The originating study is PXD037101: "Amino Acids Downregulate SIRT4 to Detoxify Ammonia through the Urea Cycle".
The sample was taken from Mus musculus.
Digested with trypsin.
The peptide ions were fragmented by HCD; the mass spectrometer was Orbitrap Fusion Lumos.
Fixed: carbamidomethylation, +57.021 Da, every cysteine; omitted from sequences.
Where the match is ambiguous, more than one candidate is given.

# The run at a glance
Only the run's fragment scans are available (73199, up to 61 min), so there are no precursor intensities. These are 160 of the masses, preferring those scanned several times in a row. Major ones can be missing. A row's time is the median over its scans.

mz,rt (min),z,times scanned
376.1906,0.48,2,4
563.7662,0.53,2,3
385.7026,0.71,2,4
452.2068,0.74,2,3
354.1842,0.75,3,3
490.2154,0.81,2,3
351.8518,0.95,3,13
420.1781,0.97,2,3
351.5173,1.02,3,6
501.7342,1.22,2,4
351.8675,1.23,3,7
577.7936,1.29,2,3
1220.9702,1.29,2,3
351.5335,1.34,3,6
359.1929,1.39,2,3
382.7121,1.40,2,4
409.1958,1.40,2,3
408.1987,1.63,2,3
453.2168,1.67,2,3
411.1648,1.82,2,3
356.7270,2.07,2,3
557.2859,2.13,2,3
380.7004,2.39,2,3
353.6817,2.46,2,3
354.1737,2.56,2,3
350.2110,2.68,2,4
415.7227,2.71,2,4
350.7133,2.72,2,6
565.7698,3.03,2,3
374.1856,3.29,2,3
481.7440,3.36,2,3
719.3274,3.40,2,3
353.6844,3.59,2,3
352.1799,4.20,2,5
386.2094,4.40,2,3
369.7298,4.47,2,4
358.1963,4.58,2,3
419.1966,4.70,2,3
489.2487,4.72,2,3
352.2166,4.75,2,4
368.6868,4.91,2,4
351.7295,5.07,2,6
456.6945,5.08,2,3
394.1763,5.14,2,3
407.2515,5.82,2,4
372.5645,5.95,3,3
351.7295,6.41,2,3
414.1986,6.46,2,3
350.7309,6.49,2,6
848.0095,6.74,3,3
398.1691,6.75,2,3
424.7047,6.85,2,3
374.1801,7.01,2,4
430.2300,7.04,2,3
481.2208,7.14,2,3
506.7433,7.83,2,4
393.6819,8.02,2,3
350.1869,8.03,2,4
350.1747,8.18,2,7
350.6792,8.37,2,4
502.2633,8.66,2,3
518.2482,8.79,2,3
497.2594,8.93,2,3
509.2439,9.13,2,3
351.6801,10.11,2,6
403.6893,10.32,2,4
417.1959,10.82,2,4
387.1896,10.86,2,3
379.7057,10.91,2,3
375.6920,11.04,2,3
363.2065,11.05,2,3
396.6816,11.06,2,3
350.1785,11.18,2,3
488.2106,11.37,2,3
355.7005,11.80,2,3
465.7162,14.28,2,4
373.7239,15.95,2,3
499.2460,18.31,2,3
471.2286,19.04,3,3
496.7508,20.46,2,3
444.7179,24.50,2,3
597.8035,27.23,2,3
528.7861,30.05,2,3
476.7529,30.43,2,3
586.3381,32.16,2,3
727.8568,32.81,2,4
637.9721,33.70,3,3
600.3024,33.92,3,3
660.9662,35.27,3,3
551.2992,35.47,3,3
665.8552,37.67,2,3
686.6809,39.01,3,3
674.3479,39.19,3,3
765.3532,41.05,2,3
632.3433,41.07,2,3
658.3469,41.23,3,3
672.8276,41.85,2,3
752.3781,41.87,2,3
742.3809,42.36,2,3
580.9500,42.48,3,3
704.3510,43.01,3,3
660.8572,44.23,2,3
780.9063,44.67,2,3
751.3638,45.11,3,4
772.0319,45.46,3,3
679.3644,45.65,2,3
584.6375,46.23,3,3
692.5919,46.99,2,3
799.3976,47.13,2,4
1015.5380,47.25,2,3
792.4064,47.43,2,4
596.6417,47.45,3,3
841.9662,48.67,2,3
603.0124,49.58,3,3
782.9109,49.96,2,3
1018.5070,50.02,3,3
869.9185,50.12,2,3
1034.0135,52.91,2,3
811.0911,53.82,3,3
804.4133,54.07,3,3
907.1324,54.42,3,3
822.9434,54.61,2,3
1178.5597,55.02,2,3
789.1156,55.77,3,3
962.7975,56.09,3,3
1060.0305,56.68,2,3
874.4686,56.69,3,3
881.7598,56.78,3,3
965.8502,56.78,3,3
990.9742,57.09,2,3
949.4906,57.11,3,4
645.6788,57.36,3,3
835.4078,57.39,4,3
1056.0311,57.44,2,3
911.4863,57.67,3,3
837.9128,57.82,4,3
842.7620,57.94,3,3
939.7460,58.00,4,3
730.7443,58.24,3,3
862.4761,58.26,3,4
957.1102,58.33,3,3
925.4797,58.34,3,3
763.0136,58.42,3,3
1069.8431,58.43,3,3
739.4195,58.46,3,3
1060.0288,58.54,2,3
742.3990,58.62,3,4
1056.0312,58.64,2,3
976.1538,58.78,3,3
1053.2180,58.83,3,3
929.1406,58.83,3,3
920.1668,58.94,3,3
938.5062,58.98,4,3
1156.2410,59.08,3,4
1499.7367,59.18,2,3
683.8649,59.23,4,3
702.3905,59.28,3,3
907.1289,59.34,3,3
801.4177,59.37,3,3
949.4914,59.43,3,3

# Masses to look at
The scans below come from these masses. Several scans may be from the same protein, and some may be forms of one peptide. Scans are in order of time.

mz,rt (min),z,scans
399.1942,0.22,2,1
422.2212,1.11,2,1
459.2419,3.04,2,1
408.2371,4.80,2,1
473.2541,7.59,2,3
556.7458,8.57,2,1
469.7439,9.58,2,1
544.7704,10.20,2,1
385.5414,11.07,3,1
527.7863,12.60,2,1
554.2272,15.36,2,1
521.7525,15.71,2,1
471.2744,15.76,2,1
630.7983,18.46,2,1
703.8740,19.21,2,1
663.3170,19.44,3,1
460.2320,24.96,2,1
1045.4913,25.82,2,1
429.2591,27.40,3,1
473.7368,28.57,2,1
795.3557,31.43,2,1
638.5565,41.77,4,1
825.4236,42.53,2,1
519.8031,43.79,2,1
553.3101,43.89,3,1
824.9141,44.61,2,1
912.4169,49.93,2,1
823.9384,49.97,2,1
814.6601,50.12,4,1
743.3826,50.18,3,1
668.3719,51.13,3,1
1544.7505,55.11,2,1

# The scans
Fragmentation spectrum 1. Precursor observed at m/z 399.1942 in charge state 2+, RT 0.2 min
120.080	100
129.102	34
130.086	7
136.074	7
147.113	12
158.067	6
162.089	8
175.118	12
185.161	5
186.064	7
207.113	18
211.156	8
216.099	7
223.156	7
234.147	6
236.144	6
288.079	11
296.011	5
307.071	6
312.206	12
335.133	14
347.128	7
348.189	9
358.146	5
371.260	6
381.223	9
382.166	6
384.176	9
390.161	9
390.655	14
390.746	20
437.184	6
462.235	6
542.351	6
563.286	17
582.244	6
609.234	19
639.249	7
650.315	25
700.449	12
Candidate peptides:
- FSTNNSK (99%)
From: 5'-nucleotidase domain-containing protein 1 (Nt5dc1, Q8C5P5)
Peak identities:
immonium F 120.080
y1-H2O 129.102
y1-NH3 130.086
y1 147.113
a2 207.113
internal TN 216.099
y2 234.147
y3 348.189
y4 462.235
y5 563.286
y6 650.315

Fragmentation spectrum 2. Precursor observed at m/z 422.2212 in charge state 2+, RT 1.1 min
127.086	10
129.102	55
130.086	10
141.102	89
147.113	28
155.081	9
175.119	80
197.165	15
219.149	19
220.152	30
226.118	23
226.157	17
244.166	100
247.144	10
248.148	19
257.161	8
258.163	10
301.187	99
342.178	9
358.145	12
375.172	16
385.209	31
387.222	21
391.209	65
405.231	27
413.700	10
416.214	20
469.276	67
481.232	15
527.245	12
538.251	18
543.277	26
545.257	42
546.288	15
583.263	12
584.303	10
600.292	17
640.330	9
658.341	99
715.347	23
Candidate peptides:
- KMDPQPK (90%)
From: Macrophage mannose receptor 1 (Mrc1, Q61830)
Peak identities:
y1-H2O 129.102
y1-NH3 130.086
y1 147.113
y2-H2O 226.157
y2 244.166
b3-NH3 358.145
b3 375.172
y4 469.276
b5-NH3 583.263
y5 584.303
b5 600.292
y6 715.347

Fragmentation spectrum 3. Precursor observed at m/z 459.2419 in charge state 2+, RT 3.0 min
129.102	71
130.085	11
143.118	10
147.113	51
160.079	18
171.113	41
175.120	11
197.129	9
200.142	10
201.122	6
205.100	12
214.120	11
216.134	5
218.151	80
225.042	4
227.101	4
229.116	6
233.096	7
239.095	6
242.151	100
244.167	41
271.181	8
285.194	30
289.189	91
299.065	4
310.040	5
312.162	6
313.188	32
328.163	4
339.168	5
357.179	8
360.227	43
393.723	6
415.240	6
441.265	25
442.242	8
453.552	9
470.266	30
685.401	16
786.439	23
Candidate peptides:
- MTSKPEPK (80%)
From: 5'-nucleotidase domain-containing protein 1 (Nt5dc1, Q8C5P5), if the peptide is right
Peak identities:
y1-H2O 129.102
y1-NH3 130.085
y1 147.113
a2 205.100
b2 233.096
y2 244.167
internal SKP 313.188
y7++ 393.723
y4 470.266
y7 786.439

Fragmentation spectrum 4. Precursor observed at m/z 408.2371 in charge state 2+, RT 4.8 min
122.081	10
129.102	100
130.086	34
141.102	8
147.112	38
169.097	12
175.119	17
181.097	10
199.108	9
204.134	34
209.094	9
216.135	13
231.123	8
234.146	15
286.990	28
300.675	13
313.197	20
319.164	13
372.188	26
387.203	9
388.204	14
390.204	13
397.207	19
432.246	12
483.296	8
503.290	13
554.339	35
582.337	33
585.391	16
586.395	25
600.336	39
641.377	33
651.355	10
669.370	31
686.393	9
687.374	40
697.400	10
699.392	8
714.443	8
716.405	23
Candidate peptides:
- KSPALDGK (90%)
From: Inositol hexakisphosphate and diphosphoinositol-pentakisphosphate kinase 1 (Ppip5k1, A2ARP1) (or a close relative)
Peak identities:
y1-H2O 129.102
y1-NH3 130.086
y1 147.112
b2-NH3 199.108
y2 204.134
b2 216.135
y6++ 300.675
y3 319.164
internal PALD 397.207
y4 432.246
y5 503.290
y6-H2O 582.337
y6 600.336
b7-H2O 651.355
b7 669.370
y7 687.374

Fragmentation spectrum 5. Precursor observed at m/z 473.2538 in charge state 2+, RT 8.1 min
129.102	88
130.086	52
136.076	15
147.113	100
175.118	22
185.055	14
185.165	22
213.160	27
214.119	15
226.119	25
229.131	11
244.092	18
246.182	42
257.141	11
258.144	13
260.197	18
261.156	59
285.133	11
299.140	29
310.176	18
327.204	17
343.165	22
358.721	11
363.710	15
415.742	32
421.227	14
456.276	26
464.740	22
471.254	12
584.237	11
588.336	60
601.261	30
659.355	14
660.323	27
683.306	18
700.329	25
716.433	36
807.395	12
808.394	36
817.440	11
Candidate peptides:
- DNKDQVVK (99%)
From: 2-hydroxyacyl-CoA lyase 2 (Ilvbl, Q8BU33)
Peak identities:
y1-H2O 129.102
y1-NH3 130.086
y1 147.113
internal DQ 244.092
y2 246.182
internal QVV 327.204
internal DQV 343.165
y6++ 358.721
y7++ 415.742
y4-NH3 456.276
parent-NH3++ 464.740
internal KDQV 471.254
b5-NH3 584.237
y5 588.336
b5 601.261
b6-NH3 683.306
b6 700.329
y6 716.433

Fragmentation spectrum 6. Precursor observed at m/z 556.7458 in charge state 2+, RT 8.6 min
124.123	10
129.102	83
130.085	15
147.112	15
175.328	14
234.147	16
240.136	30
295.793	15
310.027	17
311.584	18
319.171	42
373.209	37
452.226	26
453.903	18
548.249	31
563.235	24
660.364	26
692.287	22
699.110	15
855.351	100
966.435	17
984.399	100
Candidate peptides:
- KEYEEDGSR (99%)
From: Beta-centractin (Actr1b, Q8R5C5)
Peak identities:
b2-H2O 240.136
y3 319.171
y5 563.235
y6 692.287
y7 855.351
y8 984.399

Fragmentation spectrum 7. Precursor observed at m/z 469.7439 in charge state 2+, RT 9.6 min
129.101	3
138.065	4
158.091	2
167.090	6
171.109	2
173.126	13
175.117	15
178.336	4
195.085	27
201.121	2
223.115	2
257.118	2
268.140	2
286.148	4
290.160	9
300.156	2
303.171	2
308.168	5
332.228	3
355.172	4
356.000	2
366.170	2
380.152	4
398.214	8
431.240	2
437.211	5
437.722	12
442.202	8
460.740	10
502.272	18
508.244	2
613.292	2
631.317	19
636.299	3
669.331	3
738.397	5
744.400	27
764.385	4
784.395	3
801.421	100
Candidate peptides:
- HGLEAQQR (99%)
From: Protein Hook homolog 2 (Hook2, Q7TMK6)
Peak identities:
y1-NH3 158.091
a2 167.090
y1 175.117
b2 195.085
y2-NH3 286.148
b3-H2O 290.160
internal GLE 300.156
y2 303.171
b3 308.168
y3 431.240
b4 437.211
parent-H2O++ 460.740
y4 502.272
b5 508.244
y5-H2O 613.292
y5 631.317
b6 636.299
y6 744.400
y7-NH3 784.395
y7 801.421

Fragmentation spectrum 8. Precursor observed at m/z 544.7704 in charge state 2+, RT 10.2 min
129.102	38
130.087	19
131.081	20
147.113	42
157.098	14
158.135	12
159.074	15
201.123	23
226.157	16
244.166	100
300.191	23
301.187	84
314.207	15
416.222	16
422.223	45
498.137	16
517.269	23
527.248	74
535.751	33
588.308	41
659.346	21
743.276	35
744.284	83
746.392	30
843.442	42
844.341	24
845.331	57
Candidate peptides:
- SASPSAAGGQQK (99%)
From: Zinc finger protein 800 (Znf800, Q0VEE6)
Peak identities:
y1-H2O 129.102
y1-NH3 130.087
a2 131.081
y1 147.113
b2 159.074
y9++ 422.223
y5 517.269
y6 588.308
y7 659.346
y8 746.392
y9 843.442

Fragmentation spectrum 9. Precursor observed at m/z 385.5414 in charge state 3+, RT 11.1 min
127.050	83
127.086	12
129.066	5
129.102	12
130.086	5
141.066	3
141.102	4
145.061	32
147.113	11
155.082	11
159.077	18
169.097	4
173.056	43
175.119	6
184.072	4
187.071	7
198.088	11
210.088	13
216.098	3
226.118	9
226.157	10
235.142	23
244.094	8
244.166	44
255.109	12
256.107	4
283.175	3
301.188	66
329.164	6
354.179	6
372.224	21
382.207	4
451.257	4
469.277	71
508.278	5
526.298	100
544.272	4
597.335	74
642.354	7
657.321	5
Candidate peptides: unknown
Seems to contain ions of: GDAGPAGPK, 2+, precursor 385.20. Ions: y1 147.113, b2 173.056, b3 244.094, y2 244.166, y3 301.188, y4 372.224, y5 469.277, y6 526.298, y7 597.335

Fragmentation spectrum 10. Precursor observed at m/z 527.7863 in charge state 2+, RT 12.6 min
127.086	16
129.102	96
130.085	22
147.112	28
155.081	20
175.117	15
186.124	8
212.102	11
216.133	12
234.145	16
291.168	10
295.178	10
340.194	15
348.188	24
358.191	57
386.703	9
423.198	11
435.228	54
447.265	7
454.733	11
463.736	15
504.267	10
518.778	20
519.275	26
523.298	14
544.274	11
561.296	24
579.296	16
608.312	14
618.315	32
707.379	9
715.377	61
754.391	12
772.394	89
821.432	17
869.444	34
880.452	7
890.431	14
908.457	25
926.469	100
Candidate peptides:
- KGPGPGGGVGGSK (99%)
From: Arf-GAP domain and FG repeat-containing protein 2 (Agfg2, Q80WC7)
Peak identities:
internal GP-CO 127.086
y1-H2O 129.102
y1-NH3 130.085
y1 147.112
internal GP 155.081
b2 186.124
internal GPG 212.102
y2-H2O 216.133
y2 234.145
y3 291.168
b4 340.194
y4 348.188
y9++ 358.191
y10++ 386.703
internal PGPGGG 423.198
y11++ 435.228
b12++ 454.733
y12++ 463.736
parent-H2O++ 518.778
parent-NH3++ 519.275
y7-NH3 544.274
y7 561.296
b8 608.312
y8 618.315
b9 707.379
y9 715.377
y10-H2O 754.391
y10 772.394
b11 821.432
y11 869.444
b12-H2O 890.431
b12 908.457
y12 926.469

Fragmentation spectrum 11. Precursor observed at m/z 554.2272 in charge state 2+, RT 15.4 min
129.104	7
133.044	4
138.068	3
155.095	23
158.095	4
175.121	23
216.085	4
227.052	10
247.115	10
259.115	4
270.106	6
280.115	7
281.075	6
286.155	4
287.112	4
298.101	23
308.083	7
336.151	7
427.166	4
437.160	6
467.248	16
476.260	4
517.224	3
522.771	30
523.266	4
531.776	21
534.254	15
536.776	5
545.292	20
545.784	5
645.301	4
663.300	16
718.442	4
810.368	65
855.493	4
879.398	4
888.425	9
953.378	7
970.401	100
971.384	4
Candidate peptides:
- HCFECAQR (99%)
From: Arf-GAP domain and FG repeat-containing protein 2 (Agfg2, Q80WC7)
Peak identities:
immonium C(cam) 133.044
y1-NH3 158.095
y1 175.121
y4-NH3++ 259.115
a2 270.106
y2-NH3 286.155
b2 298.101
b3-H2O 427.166
y4-NH3 517.224
y4 534.254
y5 663.300
y6 810.368
y7-NH3 953.378
y7 970.401

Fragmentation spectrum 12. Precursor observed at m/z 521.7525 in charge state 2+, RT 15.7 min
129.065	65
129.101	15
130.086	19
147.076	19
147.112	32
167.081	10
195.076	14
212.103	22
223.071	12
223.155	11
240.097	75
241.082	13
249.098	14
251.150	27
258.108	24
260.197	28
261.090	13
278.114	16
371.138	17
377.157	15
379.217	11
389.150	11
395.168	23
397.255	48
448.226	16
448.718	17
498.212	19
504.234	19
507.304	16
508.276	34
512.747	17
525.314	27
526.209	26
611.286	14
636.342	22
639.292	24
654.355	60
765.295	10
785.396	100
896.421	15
Candidate peptides:
- EQMEQHLK (99%)
From: Medium-chain acyl-CoA ligase ACSF2, mitochondrial (Acsf2, Q8VCW8)
Peak identities:
y1-H2O 129.101
y1-NH3 130.086
y1 147.112
internal HL-CO 223.155
b2-H2O 240.097
b2-NH3 241.082
internal HL 251.150
b2 258.108
y2 260.197
internal ME 261.090
b3-H2O 371.138
internal EQH-H2O 377.157
b3 389.150
internal EQH 395.168
y3 397.255
y7-H2O++ 448.226
y7-NH3++ 448.718
y4-H2O 507.304
parent-H2O++ 512.747
y4 525.314
internal MEQH 526.209
y5-H2O 636.342
y5 654.355
b6-H2O 765.295
y6 785.396
y7-NH3 896.421

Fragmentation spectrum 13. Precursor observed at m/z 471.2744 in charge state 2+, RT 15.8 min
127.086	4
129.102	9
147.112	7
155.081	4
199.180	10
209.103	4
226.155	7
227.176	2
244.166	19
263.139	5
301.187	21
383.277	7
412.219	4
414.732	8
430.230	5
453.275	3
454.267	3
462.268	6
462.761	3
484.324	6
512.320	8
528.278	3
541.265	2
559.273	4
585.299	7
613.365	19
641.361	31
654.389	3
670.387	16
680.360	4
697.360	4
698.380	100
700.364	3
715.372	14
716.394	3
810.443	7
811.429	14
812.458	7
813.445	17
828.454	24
Candidate peptides:
- ILREEGPK (99%)
From: Electrogenic aspartate/glutamate antiporter SLC25A13, mitochondrial (Slc25a13, Q9QXX4)
Peak identities:
internal GP-CO 127.086
y1-H2O 129.102
y1 147.112
internal GP 155.081
a2 199.180
y2-H2O 226.155
b2 227.176
y2 244.166
y3 301.187
b3 383.277
y4-H2O 412.219
y7++ 414.732
y4 430.230
parent-H2O++ 462.268
parent-NH3++ 462.761
a4 484.324
b4 512.320
internal LREE 528.278
y5-H2O 541.265
y5 559.273
a5 613.365
b5 641.361
a6 670.387
y6-H2O 697.360
b6 698.380
y6 715.372
y7-H2O 810.443
y7-NH3 811.429
y7 828.454

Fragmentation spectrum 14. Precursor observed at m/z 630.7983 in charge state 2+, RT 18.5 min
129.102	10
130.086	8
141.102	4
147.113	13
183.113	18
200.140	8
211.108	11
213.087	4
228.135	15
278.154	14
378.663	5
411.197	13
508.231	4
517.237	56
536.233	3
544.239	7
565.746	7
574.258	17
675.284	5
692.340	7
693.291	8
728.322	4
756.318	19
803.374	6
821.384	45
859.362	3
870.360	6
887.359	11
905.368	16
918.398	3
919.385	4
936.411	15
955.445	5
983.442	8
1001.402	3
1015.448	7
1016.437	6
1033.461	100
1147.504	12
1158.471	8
Candidate peptides:
- INPDEREEMK (99%)
From: Glutamate--cysteine ligase regulatory subunit (Gclm, O09172)
Peak identities:
y1-H2O 129.102
y1-NH3 130.086
y1 147.113
a2 200.140
b2-NH3 211.108
internal PD 213.087
b2 228.135
y2 278.154
y6++ 411.197
y8-H2O++ 508.231
y8++ 517.237
y4 536.233
internal EREE 544.239
y9-NH3++ 565.746
y9++ 574.258
y5 692.340
internal PDEREE 756.318
y6-H2O 803.374
y6 821.384
y7-H2O 918.398
y7-NH3 919.385
y7 936.411
a8 955.445
b8 983.442
y8-H2O 1015.448
y8-NH3 1016.437
y8 1033.461
y9 1147.504

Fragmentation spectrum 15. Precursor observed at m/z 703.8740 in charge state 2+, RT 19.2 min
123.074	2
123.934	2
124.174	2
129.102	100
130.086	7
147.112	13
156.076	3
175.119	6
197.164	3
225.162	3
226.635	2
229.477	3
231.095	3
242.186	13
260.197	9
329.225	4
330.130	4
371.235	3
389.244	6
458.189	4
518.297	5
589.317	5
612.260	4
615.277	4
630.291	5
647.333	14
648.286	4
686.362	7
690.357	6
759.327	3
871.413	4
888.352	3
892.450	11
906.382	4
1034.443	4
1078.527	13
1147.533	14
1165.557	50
Candidate peptides:
- LKSGETTTAEEIK (99%)
From: Medium-chain acyl-CoA ligase ACSF2, mitochondrial (Acsf2, Q8VCW8)
Peak identities:
y1-H2O 129.102
y1-NH3 130.086
y1 147.112
b2-NH3 225.162
internal ET 231.095
b2 242.186
y2 260.197
b3 329.225
internal AEE 330.130
y3-H2O 371.235
y3 389.244
y5 589.317
y12++ 647.333
y6 690.357
y8 892.450
y10 1078.527
b11 1147.533
y11 1165.557

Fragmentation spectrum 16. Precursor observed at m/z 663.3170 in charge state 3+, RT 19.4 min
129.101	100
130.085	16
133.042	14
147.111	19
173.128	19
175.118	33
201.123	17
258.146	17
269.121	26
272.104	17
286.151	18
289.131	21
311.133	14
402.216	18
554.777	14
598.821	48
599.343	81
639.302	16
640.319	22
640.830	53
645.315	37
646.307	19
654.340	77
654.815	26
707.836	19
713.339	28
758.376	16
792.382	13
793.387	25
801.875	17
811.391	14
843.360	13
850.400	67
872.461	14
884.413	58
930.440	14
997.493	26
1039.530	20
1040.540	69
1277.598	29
Candidate peptides:
- KCPSTHSEELRDCIQK (90%)
From: Glutamate--cysteine ligase regulatory subunit (Gclm, O09172)
Peak identities:
y1-H2O 129.101
y1-NH3 130.085
immonium C(cam) 133.042
y1 147.111
y2-NH3 258.146
b2-NH3 272.104
b2 289.131
y10++ 639.302
y11++ 707.836
y13++ 801.875
y14++ 850.400
y10 1277.598

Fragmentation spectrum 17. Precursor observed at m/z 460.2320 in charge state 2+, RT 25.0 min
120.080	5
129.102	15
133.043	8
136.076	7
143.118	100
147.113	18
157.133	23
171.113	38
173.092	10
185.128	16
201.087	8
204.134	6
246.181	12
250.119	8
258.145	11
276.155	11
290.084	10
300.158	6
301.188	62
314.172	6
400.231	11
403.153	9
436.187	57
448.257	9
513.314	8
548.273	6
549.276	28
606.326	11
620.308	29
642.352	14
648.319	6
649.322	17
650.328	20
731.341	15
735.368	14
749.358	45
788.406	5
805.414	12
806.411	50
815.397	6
Candidate peptides:
- GLEAICEK (99%)
From: Delta(24)-sterol reductase (Dhcr24, Q8VCH6)
Peak identities:
y1-H2O 129.102
immonium C(cam) 133.043
a2 143.118
y1 147.113
internal AI-CO 157.133
b2 171.113
internal EA-CO 173.092
internal AI 185.128
internal EA 201.087
y2-H2O 258.145
y2 276.155
b3 300.158
internal LEA 314.172
y3 436.187
y4 549.276
y5 620.308
y6-H2O 731.341
y6 749.358

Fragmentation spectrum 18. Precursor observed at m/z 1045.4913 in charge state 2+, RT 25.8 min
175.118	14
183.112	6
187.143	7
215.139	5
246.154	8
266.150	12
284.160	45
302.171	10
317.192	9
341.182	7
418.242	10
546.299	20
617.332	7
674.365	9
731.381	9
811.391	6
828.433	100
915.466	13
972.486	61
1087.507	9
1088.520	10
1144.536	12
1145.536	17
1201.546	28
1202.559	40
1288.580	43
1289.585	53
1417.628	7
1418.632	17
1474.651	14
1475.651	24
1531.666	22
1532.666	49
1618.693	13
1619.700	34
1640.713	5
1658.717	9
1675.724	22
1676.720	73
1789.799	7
Candidate peptides:
- LSTLGSGGESGGDGSPGGAGATAAR (99%)
From: Membrane-associated progesterone receptor component 2 (Pgrmc2, Q80UU9)
Peak identities:
y1 175.118
b2-H2O 183.112
internal TL-CO 187.143
internal TL 215.139
y2 246.154
b3-H2O 284.160
b3 302.171
y3 317.192
y4 418.242
y6 546.299
y7 617.332
y8 674.365
y9 731.381
y10-NH3 811.391
y10 828.433
y11 915.466
y12 972.486
y13 1087.507
y13 M+1 1088.520
y14 1144.536
y14 M+1 1145.536
y15 1201.546
y15 M+1 1202.559
y16 1288.580
y16 M+1 1289.585
y17 1417.628
y18 1474.651
y18 M+1 1475.651
y19 1531.666
y20 1618.693
y21-NH3 1658.717
y21 1675.724

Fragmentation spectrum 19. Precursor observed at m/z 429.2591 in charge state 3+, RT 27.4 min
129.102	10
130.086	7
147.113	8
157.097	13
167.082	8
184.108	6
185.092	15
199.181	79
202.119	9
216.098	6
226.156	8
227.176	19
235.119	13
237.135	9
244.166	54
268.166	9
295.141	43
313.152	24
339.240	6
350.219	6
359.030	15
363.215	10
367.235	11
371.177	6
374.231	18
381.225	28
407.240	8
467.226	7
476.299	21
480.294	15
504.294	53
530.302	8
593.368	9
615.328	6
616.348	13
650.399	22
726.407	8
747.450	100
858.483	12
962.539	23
Candidate peptides:
- ILPSQPGLVHPK (99%)
From: Delta(24)-sterol reductase (Dhcr24, Q8VCH6)
Peak identities:
y1-H2O 129.102
y1-NH3 130.086
y1 147.113
internal PS-CO 157.097
internal PS-H2O 167.082
internal PS 185.092
a2 199.181
internal SQ 216.098
y2-H2O 226.156
b2 227.176
internal HP 235.119
internal VH 237.135
y2 244.166
internal PGL 268.166
internal PSQ-H2O 295.141
internal PSQ 313.152
internal LVH 350.219
y3-H2O 363.215
internal PGLV 367.235
y7++ 374.231
y3 381.225
internal GLVH 407.240
internal PSQPG 467.226
y4 480.294
internal PGLVH 504.294
y10++ 530.302
y6 650.399
y7 747.450
y8-NH3 858.483
y9 962.539

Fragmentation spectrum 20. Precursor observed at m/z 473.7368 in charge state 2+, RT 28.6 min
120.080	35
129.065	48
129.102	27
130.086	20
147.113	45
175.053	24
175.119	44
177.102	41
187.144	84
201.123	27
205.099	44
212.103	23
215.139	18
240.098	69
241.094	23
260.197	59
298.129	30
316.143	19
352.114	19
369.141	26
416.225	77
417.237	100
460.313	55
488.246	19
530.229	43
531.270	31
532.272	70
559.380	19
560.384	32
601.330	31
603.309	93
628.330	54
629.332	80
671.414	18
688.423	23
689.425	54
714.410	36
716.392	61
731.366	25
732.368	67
Candidate peptides:
- M(ox)T(-h2o)LADIER (90%)
From: Electrogenic aspartate/glutamate antiporter SLC25A13, mitochondrial (Slc25a13, Q9QXX4)
Peak identities:
y1 175.119
b5 530.229
y4 532.272
y5 603.309
y6 716.392

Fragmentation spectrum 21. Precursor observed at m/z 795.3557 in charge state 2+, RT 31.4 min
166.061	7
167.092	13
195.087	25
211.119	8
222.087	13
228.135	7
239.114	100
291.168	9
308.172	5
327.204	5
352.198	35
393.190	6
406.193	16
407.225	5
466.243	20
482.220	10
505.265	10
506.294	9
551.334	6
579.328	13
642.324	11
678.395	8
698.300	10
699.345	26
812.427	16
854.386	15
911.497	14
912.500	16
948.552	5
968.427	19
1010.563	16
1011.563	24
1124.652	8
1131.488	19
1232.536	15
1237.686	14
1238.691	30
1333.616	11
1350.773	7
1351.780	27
Candidate peptides:
- AGQTTYNGVTDCFR (90%)
From: Electrogenic aspartate/glutamate antiporter SLC25A13, mitochondrial (Slc25a13, Q9QXX4)
Peak identities:
b3-H2O 239.114
y3 482.220
y5 698.300
y7 854.386
y8 968.427
y9 1131.488
y10 1232.536

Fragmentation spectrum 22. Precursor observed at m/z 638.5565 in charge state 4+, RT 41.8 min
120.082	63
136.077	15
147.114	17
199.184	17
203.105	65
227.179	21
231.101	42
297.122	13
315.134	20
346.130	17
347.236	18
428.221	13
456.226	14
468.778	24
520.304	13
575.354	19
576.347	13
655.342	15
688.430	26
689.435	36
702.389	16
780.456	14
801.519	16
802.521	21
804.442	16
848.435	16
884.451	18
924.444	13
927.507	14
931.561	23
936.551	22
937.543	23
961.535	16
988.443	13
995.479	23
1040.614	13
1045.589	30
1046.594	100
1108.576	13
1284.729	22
Candidate peptides:
- ENALVQMADGSQAQLAMSHLN(deam)GHK (85%)
From: Polypyrimidine tract-binding protein 1 (Ptbp1, P17225)
Peak identities:
y1 147.114
b3-H2O 297.122
b3 315.134
b4 428.221
y4 456.226
b6 655.342
y8 924.444
y9 995.479
y10 1108.576

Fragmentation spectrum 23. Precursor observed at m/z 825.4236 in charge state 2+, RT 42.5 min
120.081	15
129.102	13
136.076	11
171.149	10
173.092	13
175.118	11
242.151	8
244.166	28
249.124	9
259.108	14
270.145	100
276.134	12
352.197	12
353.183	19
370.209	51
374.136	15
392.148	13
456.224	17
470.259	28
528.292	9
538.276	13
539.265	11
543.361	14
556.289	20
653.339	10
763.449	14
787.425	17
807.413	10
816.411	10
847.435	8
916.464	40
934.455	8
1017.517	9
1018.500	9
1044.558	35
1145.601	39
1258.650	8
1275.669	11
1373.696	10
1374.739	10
Candidate peptides:
- EFDLTKEEDLAALR (90%)
Peak identities:
immonium F 120.081
y1 175.118
a2 249.124
b2-H2O 259.108
b3-H2O 374.136
b3 392.148
y5 543.361
y7 787.425
parent-H2O++ 816.411
y8 916.464
y9 1044.558
y10 1145.601
y12 1373.696

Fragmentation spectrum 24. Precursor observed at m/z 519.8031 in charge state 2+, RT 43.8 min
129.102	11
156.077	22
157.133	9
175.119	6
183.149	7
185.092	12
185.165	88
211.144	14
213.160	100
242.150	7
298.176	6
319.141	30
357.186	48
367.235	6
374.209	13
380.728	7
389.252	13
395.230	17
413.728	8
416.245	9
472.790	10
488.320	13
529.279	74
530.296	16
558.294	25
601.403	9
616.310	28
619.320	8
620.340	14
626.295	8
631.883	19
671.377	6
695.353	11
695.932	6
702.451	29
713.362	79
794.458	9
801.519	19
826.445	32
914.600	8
Candidate peptides:
- LVLPSPLYH (99%)
From: Medium-chain acyl-CoA ligase ACSF2, mitochondrial (Acsf2, Q8VCW8)
Peak identities:
y1 156.077
internal LP-CO 183.149
internal PS 185.092
a2 185.165
internal LP 211.144
b2 213.160
internal LPS 298.176
y2 319.141
y6++ 357.186
internal PLY 374.209
internal LPSP 395.230
y7++ 413.728
y4 529.279
internal PSPLY 558.294
y5 616.310
y6-H2O 695.353
b7-H2O 702.451
y6 713.362
y7 826.445

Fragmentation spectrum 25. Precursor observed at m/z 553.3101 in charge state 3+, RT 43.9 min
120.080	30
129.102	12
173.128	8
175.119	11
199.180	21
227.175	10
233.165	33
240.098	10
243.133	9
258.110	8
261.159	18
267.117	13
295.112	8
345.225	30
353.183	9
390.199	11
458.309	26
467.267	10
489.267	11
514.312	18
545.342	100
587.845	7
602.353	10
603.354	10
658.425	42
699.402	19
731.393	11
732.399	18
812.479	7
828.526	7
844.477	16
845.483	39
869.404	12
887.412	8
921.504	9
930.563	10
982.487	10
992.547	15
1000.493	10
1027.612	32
Candidate peptides:
- EEVDKAASGLLSIGLR (90%)
From: Medium-chain acyl-CoA ligase ACSF2, mitochondrial (Acsf2, Q8VCW8)
Peak identities:
y1 175.119
y3 345.225
y4 458.309
y5 545.342
y6 658.425
y8 828.526
b9-H2O 869.404
b9 887.412
b10-H2O 982.487
b10 1000.493

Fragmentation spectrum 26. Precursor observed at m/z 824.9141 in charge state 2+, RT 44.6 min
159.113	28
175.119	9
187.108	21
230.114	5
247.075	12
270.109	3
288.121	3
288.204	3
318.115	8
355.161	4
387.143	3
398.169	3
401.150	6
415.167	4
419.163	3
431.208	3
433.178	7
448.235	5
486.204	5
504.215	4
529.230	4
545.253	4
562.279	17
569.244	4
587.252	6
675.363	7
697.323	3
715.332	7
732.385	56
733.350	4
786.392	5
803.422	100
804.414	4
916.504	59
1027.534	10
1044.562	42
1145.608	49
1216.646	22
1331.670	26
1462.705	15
Candidate peptides:
- SVMDATQIAGLNCLR (99%)
From: Heat shock 70 kDa protein 4 (Hspa4, Q61316)
Peak identities:
a2 159.113
y1 175.119
b2 187.108
internal TQ 230.114
internal MD 247.075
internal DAT-H2O 270.109
internal DAT 288.121
y2 288.204
b4-H2O 415.167
internal MDAT 419.163
y3-NH3 431.208
b4 433.178
y3 448.235
b5-H2O 486.204
b5 504.215
y4-NH3 545.253
y4 562.279
b6-H2O 587.252
y5 675.363
y6 732.385
y7-NH3 786.392
y7 803.422
y8 916.504
y9-NH3 1027.534
y9 1044.562
y10 1145.608
y11 1216.646
y12 1331.670
y13 1462.705

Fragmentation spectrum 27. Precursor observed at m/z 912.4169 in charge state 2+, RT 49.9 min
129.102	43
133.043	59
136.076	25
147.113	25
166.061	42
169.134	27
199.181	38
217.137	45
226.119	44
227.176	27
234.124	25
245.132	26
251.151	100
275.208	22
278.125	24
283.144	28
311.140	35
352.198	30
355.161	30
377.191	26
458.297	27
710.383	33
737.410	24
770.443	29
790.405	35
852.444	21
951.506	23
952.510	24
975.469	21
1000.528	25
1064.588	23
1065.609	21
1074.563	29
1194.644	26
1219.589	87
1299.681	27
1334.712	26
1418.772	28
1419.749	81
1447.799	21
Candidate peptides:
- YFYMPFGSGATICPGR (60%)
From: Cytochrome P450 7A1 (Cyp7a1, Q64505), if the peptide is right
Peak identities:
immonium C(cam) 133.043
immonium Y 136.076
a2 283.144
b2 311.140
y10 975.469
y12 1219.589

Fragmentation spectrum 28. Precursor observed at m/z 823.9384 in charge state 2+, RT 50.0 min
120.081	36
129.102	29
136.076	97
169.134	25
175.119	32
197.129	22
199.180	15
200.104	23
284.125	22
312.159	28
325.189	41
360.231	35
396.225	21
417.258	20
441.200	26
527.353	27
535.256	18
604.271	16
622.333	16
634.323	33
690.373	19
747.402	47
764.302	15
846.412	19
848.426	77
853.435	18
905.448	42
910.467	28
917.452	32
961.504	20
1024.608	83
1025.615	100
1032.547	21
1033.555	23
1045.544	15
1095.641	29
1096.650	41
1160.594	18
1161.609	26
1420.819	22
Candidate peptides:
- TTAVTQWEQRWIK (60%)
From: Mediator of RNA polymerase II transcription subunit 16 (Med16, Q6PGF3), if the peptide is right
Peak identities:
y1-H2O 129.102
b8 917.452
y7 1045.544

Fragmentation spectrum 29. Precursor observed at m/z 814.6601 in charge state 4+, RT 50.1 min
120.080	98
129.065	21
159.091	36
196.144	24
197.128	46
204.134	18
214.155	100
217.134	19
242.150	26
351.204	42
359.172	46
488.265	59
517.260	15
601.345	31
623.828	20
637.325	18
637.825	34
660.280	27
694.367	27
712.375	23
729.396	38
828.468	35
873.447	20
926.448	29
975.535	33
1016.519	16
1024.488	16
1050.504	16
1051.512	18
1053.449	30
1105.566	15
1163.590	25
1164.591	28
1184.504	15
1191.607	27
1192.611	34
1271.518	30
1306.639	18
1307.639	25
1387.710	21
Candidate peptides:
- QIFGQTTIHQHIPFNWDSEFVQLHFGK at M+1 (65%)
- QIFGQTTIHQHIPFN(deam)WDSEFVQLHFGK (20%)
From: Electrogenic aspartate/glutamate antiporter SLC25A13, mitochondrial (Slc25a13, Q9QXX4)
Peak identities under the best match:
immonium F 120.080
immonium W 159.091
y2 204.134
a2 214.155
b2 242.150
y3 351.204
internal PFN 359.172
y4 488.265
y5 601.345
b11-H2O++ 637.325
b11-NH3++ 637.825
internal PFNWD 660.280
b12-NH3++ 694.367
y6-NH3 712.375
y6 729.396
y7 828.468
b15-NH3++ 873.447
y8 975.535
y10 1191.607
y10 M+1 1192.611
y11 1306.639
y11 M+1 1307.639
b12-NH3 1387.710

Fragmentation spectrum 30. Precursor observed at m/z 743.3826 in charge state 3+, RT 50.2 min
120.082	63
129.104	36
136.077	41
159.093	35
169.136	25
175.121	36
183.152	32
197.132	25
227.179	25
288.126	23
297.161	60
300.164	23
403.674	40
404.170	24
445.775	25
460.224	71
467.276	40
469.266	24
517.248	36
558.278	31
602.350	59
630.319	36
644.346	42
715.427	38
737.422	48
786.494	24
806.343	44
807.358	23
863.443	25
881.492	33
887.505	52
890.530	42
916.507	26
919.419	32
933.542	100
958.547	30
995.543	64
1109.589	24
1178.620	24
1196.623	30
Candidate peptides:
- CHEHIEILTVNGELLFFR at M+1 (90%)
From: Malignant T-cell-amplified sequence 1 (Mcts1, Q9DB27)
Peak identities:
immonium F 120.082
y1 175.121
b6++ 403.674
internal HEH 404.170
y3 469.266
b9-H2O++ 558.278
b6 806.343
y7 881.492
b7 919.419
y8 995.543

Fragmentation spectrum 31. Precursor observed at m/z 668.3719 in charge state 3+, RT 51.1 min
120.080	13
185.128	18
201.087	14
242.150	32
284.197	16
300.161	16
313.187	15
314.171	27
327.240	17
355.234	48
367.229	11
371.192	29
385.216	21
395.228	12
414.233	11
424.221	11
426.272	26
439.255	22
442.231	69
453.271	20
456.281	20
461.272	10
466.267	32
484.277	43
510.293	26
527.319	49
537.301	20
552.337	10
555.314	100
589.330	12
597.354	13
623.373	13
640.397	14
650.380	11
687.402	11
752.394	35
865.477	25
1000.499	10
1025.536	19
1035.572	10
Candidate peptides:
- LWNKDPLTGILYQINSK (90%)
From: Macrophage mannose receptor 1 (Mrc1, Q61830)
Peak identities:
y4 461.272
y5 589.330
y6 752.394
y7 865.477
b9 1025.536
y9 1035.572

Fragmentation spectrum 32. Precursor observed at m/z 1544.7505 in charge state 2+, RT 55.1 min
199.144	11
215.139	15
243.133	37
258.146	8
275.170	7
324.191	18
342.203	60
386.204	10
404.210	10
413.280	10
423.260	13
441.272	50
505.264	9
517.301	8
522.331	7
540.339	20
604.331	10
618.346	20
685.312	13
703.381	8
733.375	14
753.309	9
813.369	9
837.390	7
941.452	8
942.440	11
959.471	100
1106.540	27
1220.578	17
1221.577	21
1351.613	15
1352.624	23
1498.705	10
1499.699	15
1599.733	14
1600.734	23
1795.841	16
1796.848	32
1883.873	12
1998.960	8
Candidate peptides:
- ELVVVYGTTENSPVTFMNFPEDTLEQK at M+1 (98%)
From: Medium-chain acyl-CoA ligase ACSF2, mitochondrial (Acsf2, Q8VCW8)
Peak identities:
internal VV 199.144
a2 215.139
b2 243.133
y2-NH3 258.146
y2 275.170
b3-H2O 324.191
b3 342.203
y3-H2O 386.204
y3 404.210
b4-H2O 423.260
b4 441.272
y4 517.301
b5-H2O 522.331
b5 540.339
y5 618.346
y6 733.375
y8-H2O 941.452
y8-NH3 942.440
y8 959.471
y9 1106.540
y10 1220.578
y10 M+1 1221.577
y11 1351.613
y11 M+1 1352.624
y12 1498.705
y12 M+1 1499.699
y13 1599.733
y13 M+1 1600.734
y15 1795.841
y15 M+1 1796.848

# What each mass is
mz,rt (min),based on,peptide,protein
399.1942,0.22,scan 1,FSTNNSK,Nt5dc1
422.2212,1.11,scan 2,KMDPQPK,Mrc1
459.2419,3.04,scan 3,MTSKPEPK (uncertain),"Nt5dc1, if the peptide is right"
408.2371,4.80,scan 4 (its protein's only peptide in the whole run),KSPALDGK,Ppip5k1 (or a close relative) (rests on one peptide)
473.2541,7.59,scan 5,DNKDQVVK,Ilvbl
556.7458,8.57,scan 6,KEYEEDGSR,Actr1b
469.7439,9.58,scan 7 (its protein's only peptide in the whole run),HGLEAQQR,Hook2 (rests on one peptide)
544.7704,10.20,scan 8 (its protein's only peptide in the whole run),SASPSAAGGQQK,Znf800 (rests on one peptide)
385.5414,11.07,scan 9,not assigned,-
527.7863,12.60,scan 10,KGPGPGGGVGGSK,Agfg2
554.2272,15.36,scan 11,HCFECAQR,Agfg2
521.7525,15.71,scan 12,EQMEQHLK,Acsf2
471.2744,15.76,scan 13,ILREEGPK,Slc25a13
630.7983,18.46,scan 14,INPDEREEMK,Gclm
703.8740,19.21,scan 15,LKSGETTTAEEIK,Acsf2
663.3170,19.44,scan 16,KCPSTHSEELRDCIQK,Gclm
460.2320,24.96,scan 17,GLEAICEK,Dhcr24
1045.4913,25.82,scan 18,LSTLGSGGESGGDGSPGGAGATAAR,Pgrmc2
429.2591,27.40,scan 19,ILPSQPGLVHPK,Dhcr24
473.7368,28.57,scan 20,M(ox)T(-h2o)LADIER,Slc25a13
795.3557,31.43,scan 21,AGQTTYNGVTDCFR,Slc25a13
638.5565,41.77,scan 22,ENALVQMADGSQAQLAMSHLN(deam)GHK,Ptbp1
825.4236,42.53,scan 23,EFDLTKEEDLAALR,-
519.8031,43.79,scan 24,LVLPSPLYH,Acsf2
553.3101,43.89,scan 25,EEVDKAASGLLSIGLR,Acsf2
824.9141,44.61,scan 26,SVMDATQIAGLNCLR,Hspa4
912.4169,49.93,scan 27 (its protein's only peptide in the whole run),YFYMPFGSGATICPGR (uncertain),"Cyp7a1, if the peptide is right (rests on one peptide)"
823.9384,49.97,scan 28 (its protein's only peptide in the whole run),TTAVTQWEQRWIK (uncertain),"Med16, if the peptide is right (rests on one peptide)"
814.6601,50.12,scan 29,QIFGQTTIHQHIPFNWDSEFVQLHFGK at M+1 (uncertain),Slc25a13
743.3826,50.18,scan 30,CHEHIEILTVNGELLFFR at M+1,Mcts1
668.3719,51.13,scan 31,LWNKDPLTGILYQINSK,Mrc1
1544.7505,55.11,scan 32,ELVVVYGTTENSPVTFMNFPEDTLEQK at M+1,Acsf2

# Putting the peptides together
- Scans 2 and 31: 2 peptides of Macrophage mannose receptor 1 (Mrc1, Q61830). These scans cover residues 219-235 and 1377-1383 of its 1456 residues.
- Scans 10 and 11: 2 peptides of Arf-GAP domain and FG repeat-containing protein 2 (Agfg2, Q80WC7). These scans cover residues 7-19 and 46-53 of its 479 residues.
- Scans 12, 15, 24, 25 and 32: 5 peptides of Medium-chain acyl-CoA ligase ACSF2, mitochondrial (Acsf2, Q8VCW8). These scans cover residues 107-122, 303-311, 403-429, 558-570 and 607-614 of its 615 residues.
- Scans 13, 20, 21 and 29: 4 peptides of Electrogenic aspartate/glutamate antiporter SLC25A13, mitochondrial (Slc25a13, Q9QXX4). These scans cover residues 114-140, 285-292, 555-568 and 570-577 of its 676 residues.
- Scans 14 and 16: 2 peptides of Glutamate--cysteine ligase regulatory subunit (Gclm, O09172). These scans cover residues 34-49 and 81-90 of its 274 residues.
- Scans 17 and 19: 2 peptides of Delta(24)-sterol reductase (Dhcr24, Q8VCH6). These scans cover residues 247-254 and 416-427 of its 516 residues.